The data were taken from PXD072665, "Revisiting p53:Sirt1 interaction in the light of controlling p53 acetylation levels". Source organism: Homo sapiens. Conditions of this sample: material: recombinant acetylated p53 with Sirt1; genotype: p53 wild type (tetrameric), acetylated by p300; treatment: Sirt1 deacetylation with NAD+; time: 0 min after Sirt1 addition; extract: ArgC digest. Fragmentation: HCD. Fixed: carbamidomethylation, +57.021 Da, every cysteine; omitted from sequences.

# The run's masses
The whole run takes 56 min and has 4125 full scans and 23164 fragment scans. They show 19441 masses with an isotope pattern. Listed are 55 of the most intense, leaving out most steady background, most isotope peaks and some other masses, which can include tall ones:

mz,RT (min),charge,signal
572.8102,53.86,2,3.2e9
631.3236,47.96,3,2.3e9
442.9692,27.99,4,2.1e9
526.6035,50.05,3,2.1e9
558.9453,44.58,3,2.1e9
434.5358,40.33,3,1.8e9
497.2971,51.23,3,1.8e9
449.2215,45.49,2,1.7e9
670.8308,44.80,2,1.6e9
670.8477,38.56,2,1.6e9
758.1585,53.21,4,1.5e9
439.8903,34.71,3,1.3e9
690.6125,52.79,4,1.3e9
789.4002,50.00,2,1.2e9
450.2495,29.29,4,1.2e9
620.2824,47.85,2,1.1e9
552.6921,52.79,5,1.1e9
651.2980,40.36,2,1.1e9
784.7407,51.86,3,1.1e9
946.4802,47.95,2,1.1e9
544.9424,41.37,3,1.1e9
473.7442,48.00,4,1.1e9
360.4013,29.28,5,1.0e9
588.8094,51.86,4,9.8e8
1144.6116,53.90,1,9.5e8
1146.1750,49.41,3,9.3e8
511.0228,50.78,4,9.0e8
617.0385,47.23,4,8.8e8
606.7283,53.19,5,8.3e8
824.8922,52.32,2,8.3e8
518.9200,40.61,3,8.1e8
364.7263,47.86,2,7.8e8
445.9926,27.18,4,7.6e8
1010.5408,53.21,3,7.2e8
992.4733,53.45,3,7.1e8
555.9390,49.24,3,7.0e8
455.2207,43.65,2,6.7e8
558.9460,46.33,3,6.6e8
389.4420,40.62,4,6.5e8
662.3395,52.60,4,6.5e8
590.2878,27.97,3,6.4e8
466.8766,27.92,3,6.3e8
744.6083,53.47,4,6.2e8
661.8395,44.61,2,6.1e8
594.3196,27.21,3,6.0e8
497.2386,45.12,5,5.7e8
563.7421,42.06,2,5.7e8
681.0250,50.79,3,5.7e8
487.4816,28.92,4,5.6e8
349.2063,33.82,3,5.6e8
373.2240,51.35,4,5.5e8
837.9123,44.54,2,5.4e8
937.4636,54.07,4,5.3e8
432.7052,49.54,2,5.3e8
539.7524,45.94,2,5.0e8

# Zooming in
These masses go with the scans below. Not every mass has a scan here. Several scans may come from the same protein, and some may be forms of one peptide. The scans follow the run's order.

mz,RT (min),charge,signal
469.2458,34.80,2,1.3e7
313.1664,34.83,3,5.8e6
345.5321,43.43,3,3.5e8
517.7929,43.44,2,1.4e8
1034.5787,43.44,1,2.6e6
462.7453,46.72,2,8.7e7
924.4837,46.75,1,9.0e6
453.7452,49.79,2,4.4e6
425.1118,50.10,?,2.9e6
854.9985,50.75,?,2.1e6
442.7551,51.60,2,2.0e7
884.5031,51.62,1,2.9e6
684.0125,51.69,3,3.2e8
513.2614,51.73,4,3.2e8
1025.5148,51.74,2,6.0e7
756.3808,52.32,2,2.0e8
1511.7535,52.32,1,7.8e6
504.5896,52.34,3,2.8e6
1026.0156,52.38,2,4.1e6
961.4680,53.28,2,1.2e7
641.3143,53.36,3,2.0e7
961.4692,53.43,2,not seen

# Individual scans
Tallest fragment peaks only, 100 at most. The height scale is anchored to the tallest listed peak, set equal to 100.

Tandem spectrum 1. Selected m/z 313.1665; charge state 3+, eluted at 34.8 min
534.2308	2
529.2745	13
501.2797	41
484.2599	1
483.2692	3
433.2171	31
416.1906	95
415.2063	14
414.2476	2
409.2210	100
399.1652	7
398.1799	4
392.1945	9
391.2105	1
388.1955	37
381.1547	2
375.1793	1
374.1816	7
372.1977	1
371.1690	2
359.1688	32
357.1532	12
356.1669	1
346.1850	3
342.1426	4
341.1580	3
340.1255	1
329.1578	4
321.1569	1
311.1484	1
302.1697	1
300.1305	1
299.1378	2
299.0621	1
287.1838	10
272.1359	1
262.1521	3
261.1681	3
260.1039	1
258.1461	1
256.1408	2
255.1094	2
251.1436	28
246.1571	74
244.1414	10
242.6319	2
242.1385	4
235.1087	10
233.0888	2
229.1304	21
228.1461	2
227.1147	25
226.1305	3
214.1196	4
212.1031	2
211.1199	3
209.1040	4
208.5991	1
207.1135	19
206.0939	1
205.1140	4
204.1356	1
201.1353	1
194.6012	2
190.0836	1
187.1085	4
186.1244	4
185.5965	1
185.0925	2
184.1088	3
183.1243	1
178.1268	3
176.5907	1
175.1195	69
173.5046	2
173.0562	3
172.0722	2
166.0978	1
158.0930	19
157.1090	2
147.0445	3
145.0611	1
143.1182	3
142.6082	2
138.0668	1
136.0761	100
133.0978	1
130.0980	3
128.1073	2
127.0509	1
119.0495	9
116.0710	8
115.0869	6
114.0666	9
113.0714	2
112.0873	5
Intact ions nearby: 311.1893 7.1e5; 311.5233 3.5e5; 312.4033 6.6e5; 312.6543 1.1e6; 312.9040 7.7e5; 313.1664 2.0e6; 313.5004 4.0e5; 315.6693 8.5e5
Proposed peptides: {"SRDGIYAR": "almost certain"}
Protein: NAD-dependent protein deacetylase sirtuin-1 (SIRT1, Q96EB6)
Fragment ions: 136.0761 (imm. Y), 409.2210 (y3), 416.1906 (b4), 246.1571 (y2), 175.1195 (y1), 501.2797 (a5), 388.1955 (a4), 359.1688 (b3), 227.1147 (b2-NH3), 229.1304 (y2-NH3), 158.0930 (y1-NH3), 207.1135 (internal YA-CO), 529.2745 (b5), 235.1087 (internal YA), 244.1414 (b2), 392.1945 (y3-NH3), 399.1652 (b4-NH3), 112.0873 (imm. R-NH3), 205.1140 (y3++), 398.1799 (b4-H2O), 342.1426 (b3-NH3), 329.1578 (internal RDG), 341.1580 (b3-H2O), 226.1305 (b2-H2O), 173.0562 (internal DG), 157.1090 (y1-H2O), 228.1461 (y2-H2O), 208.5991 (b4++), 272.1359 (internal RD), 145.0611 (internal DG-CO), 391.2105 (y3-H2O)

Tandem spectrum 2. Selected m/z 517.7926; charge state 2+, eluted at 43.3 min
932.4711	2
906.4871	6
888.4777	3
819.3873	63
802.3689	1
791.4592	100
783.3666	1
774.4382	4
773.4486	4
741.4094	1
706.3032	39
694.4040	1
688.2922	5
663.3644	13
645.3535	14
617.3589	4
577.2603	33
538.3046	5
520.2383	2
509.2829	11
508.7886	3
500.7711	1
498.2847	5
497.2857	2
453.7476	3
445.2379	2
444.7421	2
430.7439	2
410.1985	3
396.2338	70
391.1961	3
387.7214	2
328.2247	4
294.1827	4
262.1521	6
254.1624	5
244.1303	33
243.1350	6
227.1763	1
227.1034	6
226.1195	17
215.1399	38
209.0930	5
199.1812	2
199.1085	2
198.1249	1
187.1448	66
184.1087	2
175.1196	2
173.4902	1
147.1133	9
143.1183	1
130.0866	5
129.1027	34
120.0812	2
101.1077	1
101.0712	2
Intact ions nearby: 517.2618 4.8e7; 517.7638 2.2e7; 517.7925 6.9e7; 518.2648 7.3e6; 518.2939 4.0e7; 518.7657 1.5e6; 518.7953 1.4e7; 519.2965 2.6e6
Proposed peptides: {"KDPRPFFK": "almost certain"}
Protein: NAD-dependent protein deacetylase sirtuin-1 (SIRT1, Q96EB6)
Fragment ions: 791.4592 (y6), 396.2338 (y6++), 129.1027 (y1-H2O), 244.1303 (b2), 226.1195 (b2-H2O), 645.3535 (internal PRPFF), 509.2829 (prec-NH3++), 147.1133 (y1), 227.1034 (b2-NH3), 906.4871 (y7), 254.1624 (internal PR), 498.2847 (internal PRPF), 538.3046 (y4), 130.0866 (y1-NH3), 774.4382 (y6-NH3), 294.1827 (y2), 888.4777 (b7), 508.7886 (prec-H2O++), 453.7476 (y7++), 444.7421 (b7++), 445.2379 (y7-NH3++), 120.0812 (imm. F), 497.2857 (b4), 387.7214 (y6-NH3++), 101.1077 (a1), 741.4094 (b6), 694.4040 (y5)

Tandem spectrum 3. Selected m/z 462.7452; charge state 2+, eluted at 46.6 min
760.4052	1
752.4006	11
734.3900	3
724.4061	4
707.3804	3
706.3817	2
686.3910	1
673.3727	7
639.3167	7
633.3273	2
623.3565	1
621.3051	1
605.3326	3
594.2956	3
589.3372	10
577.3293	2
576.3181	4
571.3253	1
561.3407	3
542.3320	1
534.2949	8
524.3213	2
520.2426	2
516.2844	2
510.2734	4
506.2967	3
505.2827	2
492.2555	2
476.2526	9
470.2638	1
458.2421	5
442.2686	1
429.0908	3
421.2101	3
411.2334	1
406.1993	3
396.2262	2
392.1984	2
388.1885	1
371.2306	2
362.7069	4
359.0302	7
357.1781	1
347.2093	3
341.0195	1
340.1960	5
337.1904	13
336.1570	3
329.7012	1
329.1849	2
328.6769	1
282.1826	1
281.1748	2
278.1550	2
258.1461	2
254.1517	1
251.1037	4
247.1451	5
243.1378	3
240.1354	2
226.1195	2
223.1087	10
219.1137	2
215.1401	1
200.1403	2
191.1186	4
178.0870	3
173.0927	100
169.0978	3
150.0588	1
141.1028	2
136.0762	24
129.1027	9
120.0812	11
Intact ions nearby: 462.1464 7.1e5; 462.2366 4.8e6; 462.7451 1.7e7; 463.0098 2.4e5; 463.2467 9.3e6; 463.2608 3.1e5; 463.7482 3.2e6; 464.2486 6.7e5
Proposed peptides: {"FAKEIYPG": "highly likely"}
Protein: NAD-dependent protein deacetylase sirtuin-1 (SIRT1, Q96EB6)
Fragment ions: 173.0927 (y2), 136.0762 (imm. Y), 120.0812 (imm. F), 752.4006 (b6), 589.3372 (b5), 476.2526 (b4), 534.2949 (internal KEIY), 458.2421 (b4-H2O), 191.1186 (a2), 724.4061 (a6), 336.1570 (y3), 734.3900 (b6-H2O), 561.3407 (a5), 347.2093 (b3), 406.1993 (internal EIY), 219.1137 (b2), 371.2306 (internal KEI), 200.1403 (internal AK), 706.3817 (y6), 258.1461 (internal KE), 240.1354 (internal KE-H2O), 329.1849 (internal AKE), 571.3253 (b5-H2O), 442.2686 (internal AKEI), 388.1885 (internal EIY-H2O)

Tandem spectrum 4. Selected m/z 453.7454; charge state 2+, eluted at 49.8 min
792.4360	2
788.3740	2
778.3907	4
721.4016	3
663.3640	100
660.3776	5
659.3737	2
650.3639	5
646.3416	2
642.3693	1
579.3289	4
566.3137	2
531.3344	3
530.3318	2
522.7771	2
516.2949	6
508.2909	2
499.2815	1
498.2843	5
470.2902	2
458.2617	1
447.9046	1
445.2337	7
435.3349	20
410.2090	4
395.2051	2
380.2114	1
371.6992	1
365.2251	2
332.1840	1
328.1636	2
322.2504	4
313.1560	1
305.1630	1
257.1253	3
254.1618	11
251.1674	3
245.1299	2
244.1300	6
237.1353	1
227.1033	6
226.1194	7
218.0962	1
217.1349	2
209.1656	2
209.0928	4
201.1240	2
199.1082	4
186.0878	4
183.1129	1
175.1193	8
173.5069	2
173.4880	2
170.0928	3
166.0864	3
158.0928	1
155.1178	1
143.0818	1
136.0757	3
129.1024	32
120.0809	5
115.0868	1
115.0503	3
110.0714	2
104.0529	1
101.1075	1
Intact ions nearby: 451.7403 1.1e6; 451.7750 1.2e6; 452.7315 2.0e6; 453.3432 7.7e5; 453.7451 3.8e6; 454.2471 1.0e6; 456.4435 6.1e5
Compared with scan 2, this peptide measures about 128.09 Da lighter. Shared peaks include that scan's b2. Moved by the same mass, divided by the ion's charge: that scan's y2 to 166.0864 (y1 here), y4 to 410.2090 (y3 here), y5 to 566.3137 (y4 here), y6 to 663.3640 (y5 here), y6++ to 332.1840 (y5++ here).
Proposed peptides: {"KDPRPFF": "almost certain"}
Protein: NAD-dependent protein deacetylase sirtuin-1 (SIRT1, Q96EB6)
Fragment ions: 663.3640 (y5), 254.1618 (internal PR), 226.1194 (b2-H2O), 445.2337 (prec-NH3++), 227.1033 (b2-NH3), 244.1300 (b2), 120.0809 (imm. F), 498.2843 (internal PRPF), 410.2090 (y3), 778.3907 (y6), 166.0864 (y1), 245.1299 (internal PF), 217.1349 (internal PF-CO), 646.3416 (y5-NH3), 566.3137 (y4), 332.1840 (y5++), 101.1075 (a1), 313.1560 (y2)

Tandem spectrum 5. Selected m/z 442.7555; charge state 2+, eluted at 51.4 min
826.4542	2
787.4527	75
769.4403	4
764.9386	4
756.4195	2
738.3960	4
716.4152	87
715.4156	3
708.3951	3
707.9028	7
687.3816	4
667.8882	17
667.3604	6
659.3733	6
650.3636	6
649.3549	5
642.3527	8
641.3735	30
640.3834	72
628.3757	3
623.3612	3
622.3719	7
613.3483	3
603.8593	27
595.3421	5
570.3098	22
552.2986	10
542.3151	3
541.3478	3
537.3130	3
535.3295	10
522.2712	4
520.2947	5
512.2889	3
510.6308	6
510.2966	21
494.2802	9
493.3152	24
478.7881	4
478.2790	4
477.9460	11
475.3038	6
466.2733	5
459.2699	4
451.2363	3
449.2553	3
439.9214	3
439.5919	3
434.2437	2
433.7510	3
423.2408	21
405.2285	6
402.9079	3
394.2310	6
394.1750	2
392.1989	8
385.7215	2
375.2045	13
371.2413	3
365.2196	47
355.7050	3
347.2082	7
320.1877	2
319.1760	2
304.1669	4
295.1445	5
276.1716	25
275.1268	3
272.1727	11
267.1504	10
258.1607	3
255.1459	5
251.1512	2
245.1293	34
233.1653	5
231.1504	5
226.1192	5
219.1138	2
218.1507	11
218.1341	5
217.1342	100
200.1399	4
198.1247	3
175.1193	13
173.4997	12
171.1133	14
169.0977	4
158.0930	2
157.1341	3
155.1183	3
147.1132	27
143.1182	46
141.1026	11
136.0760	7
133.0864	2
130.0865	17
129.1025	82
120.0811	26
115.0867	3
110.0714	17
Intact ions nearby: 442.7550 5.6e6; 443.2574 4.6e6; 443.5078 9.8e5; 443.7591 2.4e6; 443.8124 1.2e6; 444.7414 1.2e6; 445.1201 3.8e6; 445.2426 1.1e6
Proposed peptides: {"PFFKFAK": "almost certain"}
Protein: NAD-dependent protein deacetylase sirtuin-1 (SIRT1, Q96EB6)
Fragment ions: 217.1342 (a2), 129.1025 (y1-H2O), 787.4527 (y6), 640.3834 (y5), 365.2196 (y3), 245.1293 (b2), 147.1132 (y1), 120.0811 (imm. F), 493.3152 (y4), 570.3098 (internal FFKF), 423.2408 (internal FFK), 130.0865 (y1-NH3), 218.1507 (y2), 494.2802 (internal FKFA), 392.1989 (b3), 347.2082 (y3-H2O), 394.2310 (y6++), 667.3604 (b5), 475.3038 (y4-H2O), 520.2947 (b4), 649.3549 (b5-H2O), 200.1399 (y2-H2O), 738.3960 (b6), 623.3612 (y5-NH3), 433.7510 (prec-H2O++), 434.2437 (prec-NH3++)

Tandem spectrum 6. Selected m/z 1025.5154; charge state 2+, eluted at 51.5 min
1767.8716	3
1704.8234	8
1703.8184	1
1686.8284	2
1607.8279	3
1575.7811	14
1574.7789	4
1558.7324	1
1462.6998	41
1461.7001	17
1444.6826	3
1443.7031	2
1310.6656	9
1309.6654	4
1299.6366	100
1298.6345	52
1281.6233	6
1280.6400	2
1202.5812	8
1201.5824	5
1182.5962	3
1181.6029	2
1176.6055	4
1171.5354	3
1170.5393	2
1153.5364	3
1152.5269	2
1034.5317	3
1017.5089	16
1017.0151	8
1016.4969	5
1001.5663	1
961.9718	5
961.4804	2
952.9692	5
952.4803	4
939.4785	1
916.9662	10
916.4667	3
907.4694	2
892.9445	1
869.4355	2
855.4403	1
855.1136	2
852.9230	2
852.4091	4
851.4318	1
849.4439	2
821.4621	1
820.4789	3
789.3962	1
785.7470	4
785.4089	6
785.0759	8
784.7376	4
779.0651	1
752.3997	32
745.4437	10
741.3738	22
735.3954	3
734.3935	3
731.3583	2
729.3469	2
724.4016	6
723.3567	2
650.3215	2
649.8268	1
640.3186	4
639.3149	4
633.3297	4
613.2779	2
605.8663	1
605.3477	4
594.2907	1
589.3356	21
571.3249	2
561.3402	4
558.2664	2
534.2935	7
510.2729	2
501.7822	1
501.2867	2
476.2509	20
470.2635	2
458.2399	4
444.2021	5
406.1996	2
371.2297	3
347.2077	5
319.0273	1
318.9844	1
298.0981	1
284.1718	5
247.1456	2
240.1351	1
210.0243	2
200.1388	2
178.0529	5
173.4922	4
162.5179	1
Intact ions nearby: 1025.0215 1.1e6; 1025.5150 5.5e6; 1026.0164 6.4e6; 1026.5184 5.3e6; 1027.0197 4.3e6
Against scan 3, this peptide measures about 1125.54 Da heavier. Recurring here: that scan's b3, b4, b5 and b6. Moved by the same mass: scan 3's y2 to 1298.6345 (y11 here), y3 to 1461.7001 (y12 here).
Proposed peptides: {"FAKEIYPGQFQPSLCHK": "almost certain"}
Protein: NAD-dependent protein deacetylase sirtuin-1 (SIRT1, Q96EB6)
Fragment ions: 1298.6345 (y11), 752.3997 (b6), 741.3738 (y6), 589.3356 (b5), 476.2509 (b4), 1461.7001 (y12), 1017.5089 (b9-NH3), 1017.0151 (prec-NH3++), 534.2935 (internal KEIY), 724.4016 (a6), 1281.6233 (y11-NH3), 347.2077 (b3), 444.2021 (y3), 284.1718 (y2), 1201.5824 (y10), 1016.4969 (y8), 1309.6654 (b11), 852.4091 (y14++), 458.2399 (b4-H2O), 1574.7789 (y13), 561.3402 (a5), 952.4803 (b16++), 1034.5317 (b9), 1444.6826 (y12-NH3), 734.3935 (b6-H2O), 1182.5962 (b10 M+1), 916.4667 (y15++), 371.2297 (internal KEI), 200.1388 (internal AK), 723.3567 (y6-H2O), 869.4355 (y7), 1181.6029 (b10), 731.3583 (y12++), 406.1996 (internal EIY), 571.3249 (b5-H2O), 1443.7031 (y12-H2O), 907.4694 (y15-H2O++), 849.4439 (b7), 558.2664 (internal PGQFQ), 1280.6400 (y11-H2O), 298.0981 (internal CH), 851.4318 (y7-H2O), 1703.8184 (y14), 649.8268 (y11++), 821.4621 (a7)

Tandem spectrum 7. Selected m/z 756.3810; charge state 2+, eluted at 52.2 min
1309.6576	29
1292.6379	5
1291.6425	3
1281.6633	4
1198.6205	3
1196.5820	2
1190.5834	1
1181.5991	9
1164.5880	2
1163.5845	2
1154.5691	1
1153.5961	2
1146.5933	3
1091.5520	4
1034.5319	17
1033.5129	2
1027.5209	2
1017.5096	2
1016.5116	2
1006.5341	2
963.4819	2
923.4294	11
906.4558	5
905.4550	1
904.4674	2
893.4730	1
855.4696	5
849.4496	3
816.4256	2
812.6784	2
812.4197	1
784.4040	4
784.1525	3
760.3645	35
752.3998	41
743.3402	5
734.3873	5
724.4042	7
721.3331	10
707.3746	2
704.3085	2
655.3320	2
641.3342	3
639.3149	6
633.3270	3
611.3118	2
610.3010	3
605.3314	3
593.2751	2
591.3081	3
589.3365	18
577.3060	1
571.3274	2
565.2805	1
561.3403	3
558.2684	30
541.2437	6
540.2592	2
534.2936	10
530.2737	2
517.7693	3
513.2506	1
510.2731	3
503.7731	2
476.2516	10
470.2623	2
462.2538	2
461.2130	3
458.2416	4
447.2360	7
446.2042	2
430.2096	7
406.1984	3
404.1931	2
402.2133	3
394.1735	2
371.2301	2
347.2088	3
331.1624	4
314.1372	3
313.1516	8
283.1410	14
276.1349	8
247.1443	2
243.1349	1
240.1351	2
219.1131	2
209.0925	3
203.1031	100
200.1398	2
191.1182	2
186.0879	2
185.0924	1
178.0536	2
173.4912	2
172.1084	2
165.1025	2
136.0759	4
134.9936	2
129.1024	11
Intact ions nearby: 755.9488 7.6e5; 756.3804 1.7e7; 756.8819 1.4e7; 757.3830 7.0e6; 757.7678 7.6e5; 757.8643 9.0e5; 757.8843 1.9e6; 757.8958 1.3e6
Compared with scan 6, this peptide measures about 538.27 Da lighter. Recurring here: scan 6's b3, b4, b5, b6, b7, b9, b10 and b11. Moved by the same mass: scan 6's y6 to 203.1031 (y2 here), y7 to 331.1624 (y3 here), y11 to 760.3645 (y7 here), y12 to 923.4294 (y8 here).
Proposed peptides: {"FAKEIYPGQFQPS": "almost certain"}
Protein: NAD-dependent protein deacetylase sirtuin-1 (SIRT1, Q96EB6)
Fragment ions: 203.1031 (y2), 752.3998 (b6), 760.3645 (y7), 558.2684 (internal PGQFQ), 1309.6576 (b11), 589.3365 (b5), 1034.5319 (b9), 283.1410 (internal PGQ), 923.4294 (y8), 534.2936 (internal KEIY), 476.2516 (b4), 1181.5991 (b10), 276.1349 (internal QF), 313.1516 (y3-H2O), 430.2096 (internal PGQF), 724.4042 (a6), 743.3402 (y7-NH3), 1292.6379 (b11-NH3), 734.3873 (b6-H2O), 458.2416 (b4-H2O), 331.1624 (y3), 1281.6633 (a11), 136.0759 (imm. Y), 849.4496 (b7), 517.7693 (b9++), 461.2130 (internal GQFQ), 561.3403 (a5), 347.2088 (b3), 314.1372 (y3-NH3), 406.1984 (internal EIY), 591.3081 (b10++), 1291.6425 (b11-H2O), 191.1182 (a2), 1017.5096 (b9-NH3), 371.2301 (internal KEI), 446.2042 (internal YPGQ), 219.1131 (b2), 655.3320 (b11++), 571.3274 (b5-H2O), 200.1398 (internal AK), 186.0879 (internal GQ), 1164.5880 (b10-H2O M+1), 1163.5845 (b10-H2O), 1006.5341 (a9), 404.1931 (internal QFQ), 185.0924 (y2-H2O), 243.1349 (internal EI)

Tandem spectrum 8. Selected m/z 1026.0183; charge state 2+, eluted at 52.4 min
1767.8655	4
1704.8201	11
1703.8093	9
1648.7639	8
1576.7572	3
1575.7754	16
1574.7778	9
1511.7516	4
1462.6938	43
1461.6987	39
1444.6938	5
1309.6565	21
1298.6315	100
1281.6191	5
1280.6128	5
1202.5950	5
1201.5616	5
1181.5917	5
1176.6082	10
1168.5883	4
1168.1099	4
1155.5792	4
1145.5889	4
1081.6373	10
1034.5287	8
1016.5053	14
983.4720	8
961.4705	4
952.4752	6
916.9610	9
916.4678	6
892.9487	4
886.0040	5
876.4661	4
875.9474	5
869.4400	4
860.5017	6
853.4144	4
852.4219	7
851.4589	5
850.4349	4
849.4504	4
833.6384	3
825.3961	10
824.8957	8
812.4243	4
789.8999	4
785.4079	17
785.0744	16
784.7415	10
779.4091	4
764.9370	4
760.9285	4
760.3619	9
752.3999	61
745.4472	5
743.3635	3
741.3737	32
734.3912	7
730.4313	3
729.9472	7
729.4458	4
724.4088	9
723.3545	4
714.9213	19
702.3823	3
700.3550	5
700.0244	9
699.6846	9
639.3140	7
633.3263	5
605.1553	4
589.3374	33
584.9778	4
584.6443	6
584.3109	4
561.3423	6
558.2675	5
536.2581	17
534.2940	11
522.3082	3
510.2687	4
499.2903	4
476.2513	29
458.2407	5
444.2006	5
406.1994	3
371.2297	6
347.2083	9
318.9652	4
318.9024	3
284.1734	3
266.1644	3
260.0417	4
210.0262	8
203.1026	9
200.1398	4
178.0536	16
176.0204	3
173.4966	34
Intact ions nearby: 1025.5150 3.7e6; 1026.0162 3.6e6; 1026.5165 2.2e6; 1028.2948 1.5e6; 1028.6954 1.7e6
Proposed peptides: {"FAKEIYPGQFQPSLCHK selected as M+1": "almost certain"}
Protein: NAD-dependent protein deacetylase sirtuin-1 (SIRT1, Q96EB6)
Fragment ions: 1298.6315 (y11), 752.3999 (b6), 1462.6938 (y12 M+1), 1461.6987 (y12), 589.3374 (b5), 741.3737 (y6), 476.2513 (b4), 1309.6565 (b11), 1575.7754 (y13 M+1), 1016.5053 (y8), 1704.8201 (y14 M+1), 534.2940 (internal KEIY), 1703.8093 (y14), 1574.7778 (y13), 724.4088 (a6), 347.2083 (b3), 1034.5287 (b9), 852.4219 (y14++), 734.3912 (b6-H2O), 561.3423 (a5), 916.4678 (y15++), 371.2297 (internal KEI), 952.4752 (b16++), 458.2407 (b4-H2O), 444.2006 (y3), 1201.5616 (y10), 1444.6938 (y12-NH3), 558.2675 (internal PGQFQ), 1281.6191 (y11-NH3), 1181.5917 (b10), 1280.6128 (y11-H2O), 849.4504 (b7), 723.3545 (y6-H2O), 869.4400 (y7), 200.1398 (internal AK), 406.1994 (internal EIY), 284.1734 (y2)

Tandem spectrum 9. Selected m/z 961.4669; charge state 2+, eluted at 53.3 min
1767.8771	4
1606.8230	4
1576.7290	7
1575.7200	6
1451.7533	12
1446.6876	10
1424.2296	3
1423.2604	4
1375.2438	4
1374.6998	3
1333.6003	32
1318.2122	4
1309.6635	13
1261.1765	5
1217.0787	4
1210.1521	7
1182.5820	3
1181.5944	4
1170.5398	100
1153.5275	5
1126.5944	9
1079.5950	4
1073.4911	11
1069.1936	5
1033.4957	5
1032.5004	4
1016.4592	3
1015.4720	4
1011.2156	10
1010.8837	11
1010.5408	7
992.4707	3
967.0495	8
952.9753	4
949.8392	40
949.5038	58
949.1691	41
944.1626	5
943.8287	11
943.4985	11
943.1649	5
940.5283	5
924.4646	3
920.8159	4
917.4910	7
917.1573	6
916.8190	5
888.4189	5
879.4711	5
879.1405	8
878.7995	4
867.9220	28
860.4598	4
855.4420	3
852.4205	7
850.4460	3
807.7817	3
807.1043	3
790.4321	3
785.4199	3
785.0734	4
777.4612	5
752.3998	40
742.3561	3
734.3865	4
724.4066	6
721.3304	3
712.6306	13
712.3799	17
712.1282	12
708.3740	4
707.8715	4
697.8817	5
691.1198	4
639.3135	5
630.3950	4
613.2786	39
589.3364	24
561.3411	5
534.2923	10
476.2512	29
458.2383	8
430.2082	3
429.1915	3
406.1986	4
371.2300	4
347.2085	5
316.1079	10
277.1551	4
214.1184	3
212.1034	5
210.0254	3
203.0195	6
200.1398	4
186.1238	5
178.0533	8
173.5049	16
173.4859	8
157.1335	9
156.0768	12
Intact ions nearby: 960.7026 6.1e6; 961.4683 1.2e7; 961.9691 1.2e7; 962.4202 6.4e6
Against scan 6, the neutral mass is about 128.10 Da lighter. Recurring here: that scan's b3, b4, b5, b6, b10 and b11. Shifted by that mass: scan 6's y2 to 156.0768 (y1 here), y3 to 316.1079 (y2 here), y6 to 613.2786 (y5 here), y10 to 1073.4911 (y9 here), y11 to 1170.5398 (y10 here).
Proposed peptides: {"FAKEIYPGQFQPSLCH": "almost certain"}
Protein: NAD-dependent protein deacetylase sirtuin-1 (SIRT1, Q96EB6)
Fragment ions: 1170.5398 (y10), 752.3998 (b6), 613.2786 (y5), 1333.6003 (y11), 476.2512 (b4), 589.3364 (b5), 1309.6635 (b11), 156.0768 (y1), 1073.4911 (y9), 534.2923 (internal KEIY), 316.1079 (y2), 1446.6876 (y12), 458.2383 (b4-H2O), 1576.7290 (y13 M+1), 852.4205 (y14++), 724.4066 (a6), 1575.7200 (y13), 347.2085 (b3), 561.3411 (a5), 734.3865 (b6-H2O), 1606.8230 (b14), 406.1986 (internal EIY), 371.2300 (internal KEI), 1181.5944 (b10), 429.1915 (y3), 1016.4592 (y8), 430.2082 (internal PGQF)

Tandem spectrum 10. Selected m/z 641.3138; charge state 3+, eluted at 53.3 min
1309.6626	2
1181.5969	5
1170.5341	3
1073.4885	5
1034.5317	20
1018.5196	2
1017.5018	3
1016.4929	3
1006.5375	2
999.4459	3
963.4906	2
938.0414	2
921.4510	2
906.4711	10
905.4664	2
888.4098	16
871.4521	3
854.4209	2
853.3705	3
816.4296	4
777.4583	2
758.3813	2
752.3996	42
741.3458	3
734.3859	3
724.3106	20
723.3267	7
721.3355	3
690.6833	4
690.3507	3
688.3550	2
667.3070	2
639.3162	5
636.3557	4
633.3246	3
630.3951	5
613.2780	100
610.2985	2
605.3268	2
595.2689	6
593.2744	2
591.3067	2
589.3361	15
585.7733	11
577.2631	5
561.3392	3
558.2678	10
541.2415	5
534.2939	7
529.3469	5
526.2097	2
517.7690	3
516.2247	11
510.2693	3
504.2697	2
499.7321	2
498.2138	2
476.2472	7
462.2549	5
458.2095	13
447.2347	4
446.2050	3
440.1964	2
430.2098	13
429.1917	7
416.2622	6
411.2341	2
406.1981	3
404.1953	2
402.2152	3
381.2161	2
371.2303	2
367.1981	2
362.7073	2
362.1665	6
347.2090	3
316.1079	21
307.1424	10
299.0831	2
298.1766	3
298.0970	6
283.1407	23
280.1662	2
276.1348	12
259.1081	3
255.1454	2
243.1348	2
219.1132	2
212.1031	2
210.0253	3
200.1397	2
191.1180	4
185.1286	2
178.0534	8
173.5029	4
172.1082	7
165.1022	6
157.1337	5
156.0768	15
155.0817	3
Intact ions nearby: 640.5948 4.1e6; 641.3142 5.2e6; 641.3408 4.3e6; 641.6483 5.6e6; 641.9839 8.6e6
The same neutral mass as scan 9, at another charge and at about the same time. Shared peaks include that scan's b10, b11, y1, y2, y3, y5, y9 and y10.
Proposed peptides: {"FAKEIYPGQFQPSLCH": "almost certain"}
Protein: NAD-dependent protein deacetylase sirtuin-1 (SIRT1, Q96EB6)
Fragment ions: 613.2780 (y5), 752.3996 (b6), 283.1407 (internal PGQ), 316.1079 (y2), 1034.5317 (b9), 724.3106 (y6-NH3), 888.4098 (y7), 589.3361 (b5), 156.0768 (y1), 430.2098 (internal PGQF), 458.2095 (internal PSLC), 276.1348 (internal QF), 516.2247 (y4), 585.7733 (y10++), 307.1424 (y5++), 558.2678 (internal PGQFQ), 906.4711 (b8), 534.2939 (internal KEIY), 723.3267 (y6-H2O), 429.1917 (y3), 476.2472 (b4), 298.0970 (y2-H2O), 595.2689 (y5-H2O), 165.1022 (b3-H2O++), 362.1665 (y6-H2O++), 1181.5969 (b10), 577.2631 (y10-NH3++), 1073.4885 (y9), 191.1180 (a2), 734.3859 (b6-H2O), 298.1766 (internal PSL), 1170.5341 (y10), 1017.5018 (b9-NH3), 155.0817 (internal PG), 517.7690 (b9++), 741.3458 (y6), 446.2050 (internal YPGQ), 347.2090 (b3), 999.4459 (y8-NH3), 561.3392 (a5), 406.1981 (internal EIY), 498.2138 (y4-H2O), 591.3067 (b10++), 1006.5375 (a9), 667.3070 (y11++), 499.7321 (y8-H2O++), 280.1662 (internal PSL-H2O), 200.1397 (internal AK), 219.1132 (b2), 243.1348 (internal EI), 1309.6626 (b11), 371.2303 (internal KEI), 404.1953 (internal QFQ)

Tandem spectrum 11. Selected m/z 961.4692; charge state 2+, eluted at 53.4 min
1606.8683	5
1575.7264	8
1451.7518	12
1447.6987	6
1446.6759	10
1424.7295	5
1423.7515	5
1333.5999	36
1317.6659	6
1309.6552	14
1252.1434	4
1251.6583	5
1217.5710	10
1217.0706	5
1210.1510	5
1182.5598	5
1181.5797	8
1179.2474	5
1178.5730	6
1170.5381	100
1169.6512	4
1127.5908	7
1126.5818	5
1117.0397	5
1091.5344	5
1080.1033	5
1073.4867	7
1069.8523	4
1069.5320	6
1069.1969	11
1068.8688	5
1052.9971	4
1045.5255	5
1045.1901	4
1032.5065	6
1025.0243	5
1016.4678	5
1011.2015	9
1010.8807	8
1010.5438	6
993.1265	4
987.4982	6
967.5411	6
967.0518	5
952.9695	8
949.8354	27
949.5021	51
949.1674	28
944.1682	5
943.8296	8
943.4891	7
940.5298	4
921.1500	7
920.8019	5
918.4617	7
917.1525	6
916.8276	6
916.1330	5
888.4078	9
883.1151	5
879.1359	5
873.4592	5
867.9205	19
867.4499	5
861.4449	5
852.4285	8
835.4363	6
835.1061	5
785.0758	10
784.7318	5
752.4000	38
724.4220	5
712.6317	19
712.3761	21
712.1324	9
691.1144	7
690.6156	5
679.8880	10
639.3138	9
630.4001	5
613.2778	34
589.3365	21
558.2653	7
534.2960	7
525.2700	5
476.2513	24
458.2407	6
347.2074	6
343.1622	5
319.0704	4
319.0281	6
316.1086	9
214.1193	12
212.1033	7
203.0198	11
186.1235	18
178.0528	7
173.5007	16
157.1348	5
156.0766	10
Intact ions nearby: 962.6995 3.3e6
Same neutral mass as scan 10, in a different charge state and at about the same time. The peaks in common include that scan's b6, b11, y1, y2, y5, y7, y9 and y10.
Proposed peptides: {"FAKEIYPGQFQPSLCH": "almost certain"}
Protein: NAD-dependent protein deacetylase sirtuin-1 (SIRT1, Q96EB6)
Fragment ions: 1170.5381 (y10), 752.4000 (b6), 1333.5999 (y11), 613.2778 (y5), 476.2513 (b4), 589.3365 (b5), 1309.6552 (b11), 156.0766 (y1), 1446.6759 (y12), 316.1086 (y2), 888.4078 (y7), 1575.7264 (y13), 558.2653 (internal PGQFQ), 1073.4867 (y9), 534.2960 (internal KEIY), 458.2407 (b4-H2O), 347.2074 (b3), 1016.4678 (y8)

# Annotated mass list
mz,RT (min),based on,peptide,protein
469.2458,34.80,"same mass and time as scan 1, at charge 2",SRDGIYAR,SIRT1
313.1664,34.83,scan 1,SRDGIYAR,SIRT1
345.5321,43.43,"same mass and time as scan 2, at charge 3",KDPRPFFK,SIRT1
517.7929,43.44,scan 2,KDPRPFFK,SIRT1
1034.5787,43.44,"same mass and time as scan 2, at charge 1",KDPRPFFK,SIRT1
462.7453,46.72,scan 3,FAKEIYPG,SIRT1
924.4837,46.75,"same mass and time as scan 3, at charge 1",FAKEIYPG,SIRT1
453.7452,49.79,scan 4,KDPRPFF,SIRT1
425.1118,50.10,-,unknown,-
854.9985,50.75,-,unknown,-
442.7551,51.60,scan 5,PFFKFAK,SIRT1
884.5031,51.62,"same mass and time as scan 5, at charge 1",PFFKFAK,SIRT1
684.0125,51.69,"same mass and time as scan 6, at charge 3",FAKEIYPGQFQPSLCHK,SIRT1
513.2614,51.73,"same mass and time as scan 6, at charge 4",FAKEIYPGQFQPSLCHK,SIRT1
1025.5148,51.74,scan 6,FAKEIYPGQFQPSLCHK,SIRT1
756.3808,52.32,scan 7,FAKEIYPGQFQPS,SIRT1
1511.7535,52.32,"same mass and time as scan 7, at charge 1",FAKEIYPGQFQPS,SIRT1
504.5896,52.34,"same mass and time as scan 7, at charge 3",FAKEIYPGQFQPS,SIRT1
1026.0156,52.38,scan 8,FAKEIYPGQFQPSLCHK selected as M+1,SIRT1
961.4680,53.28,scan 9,FAKEIYPGQFQPSLCH,SIRT1
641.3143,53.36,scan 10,FAKEIYPGQFQPSLCH,SIRT1
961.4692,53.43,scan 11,FAKEIYPGQFQPSLCH,SIRT1

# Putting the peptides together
- Scans 1, 2, 3, 4, 5, 6, 7, 8, 9, 10 and 11: 8 peptides of NAD-dependent protein deacetylase sirtuin-1 (SIRT1, Q96EB6). These scans cover residues 275-282 and 304-328 of its 747 residues.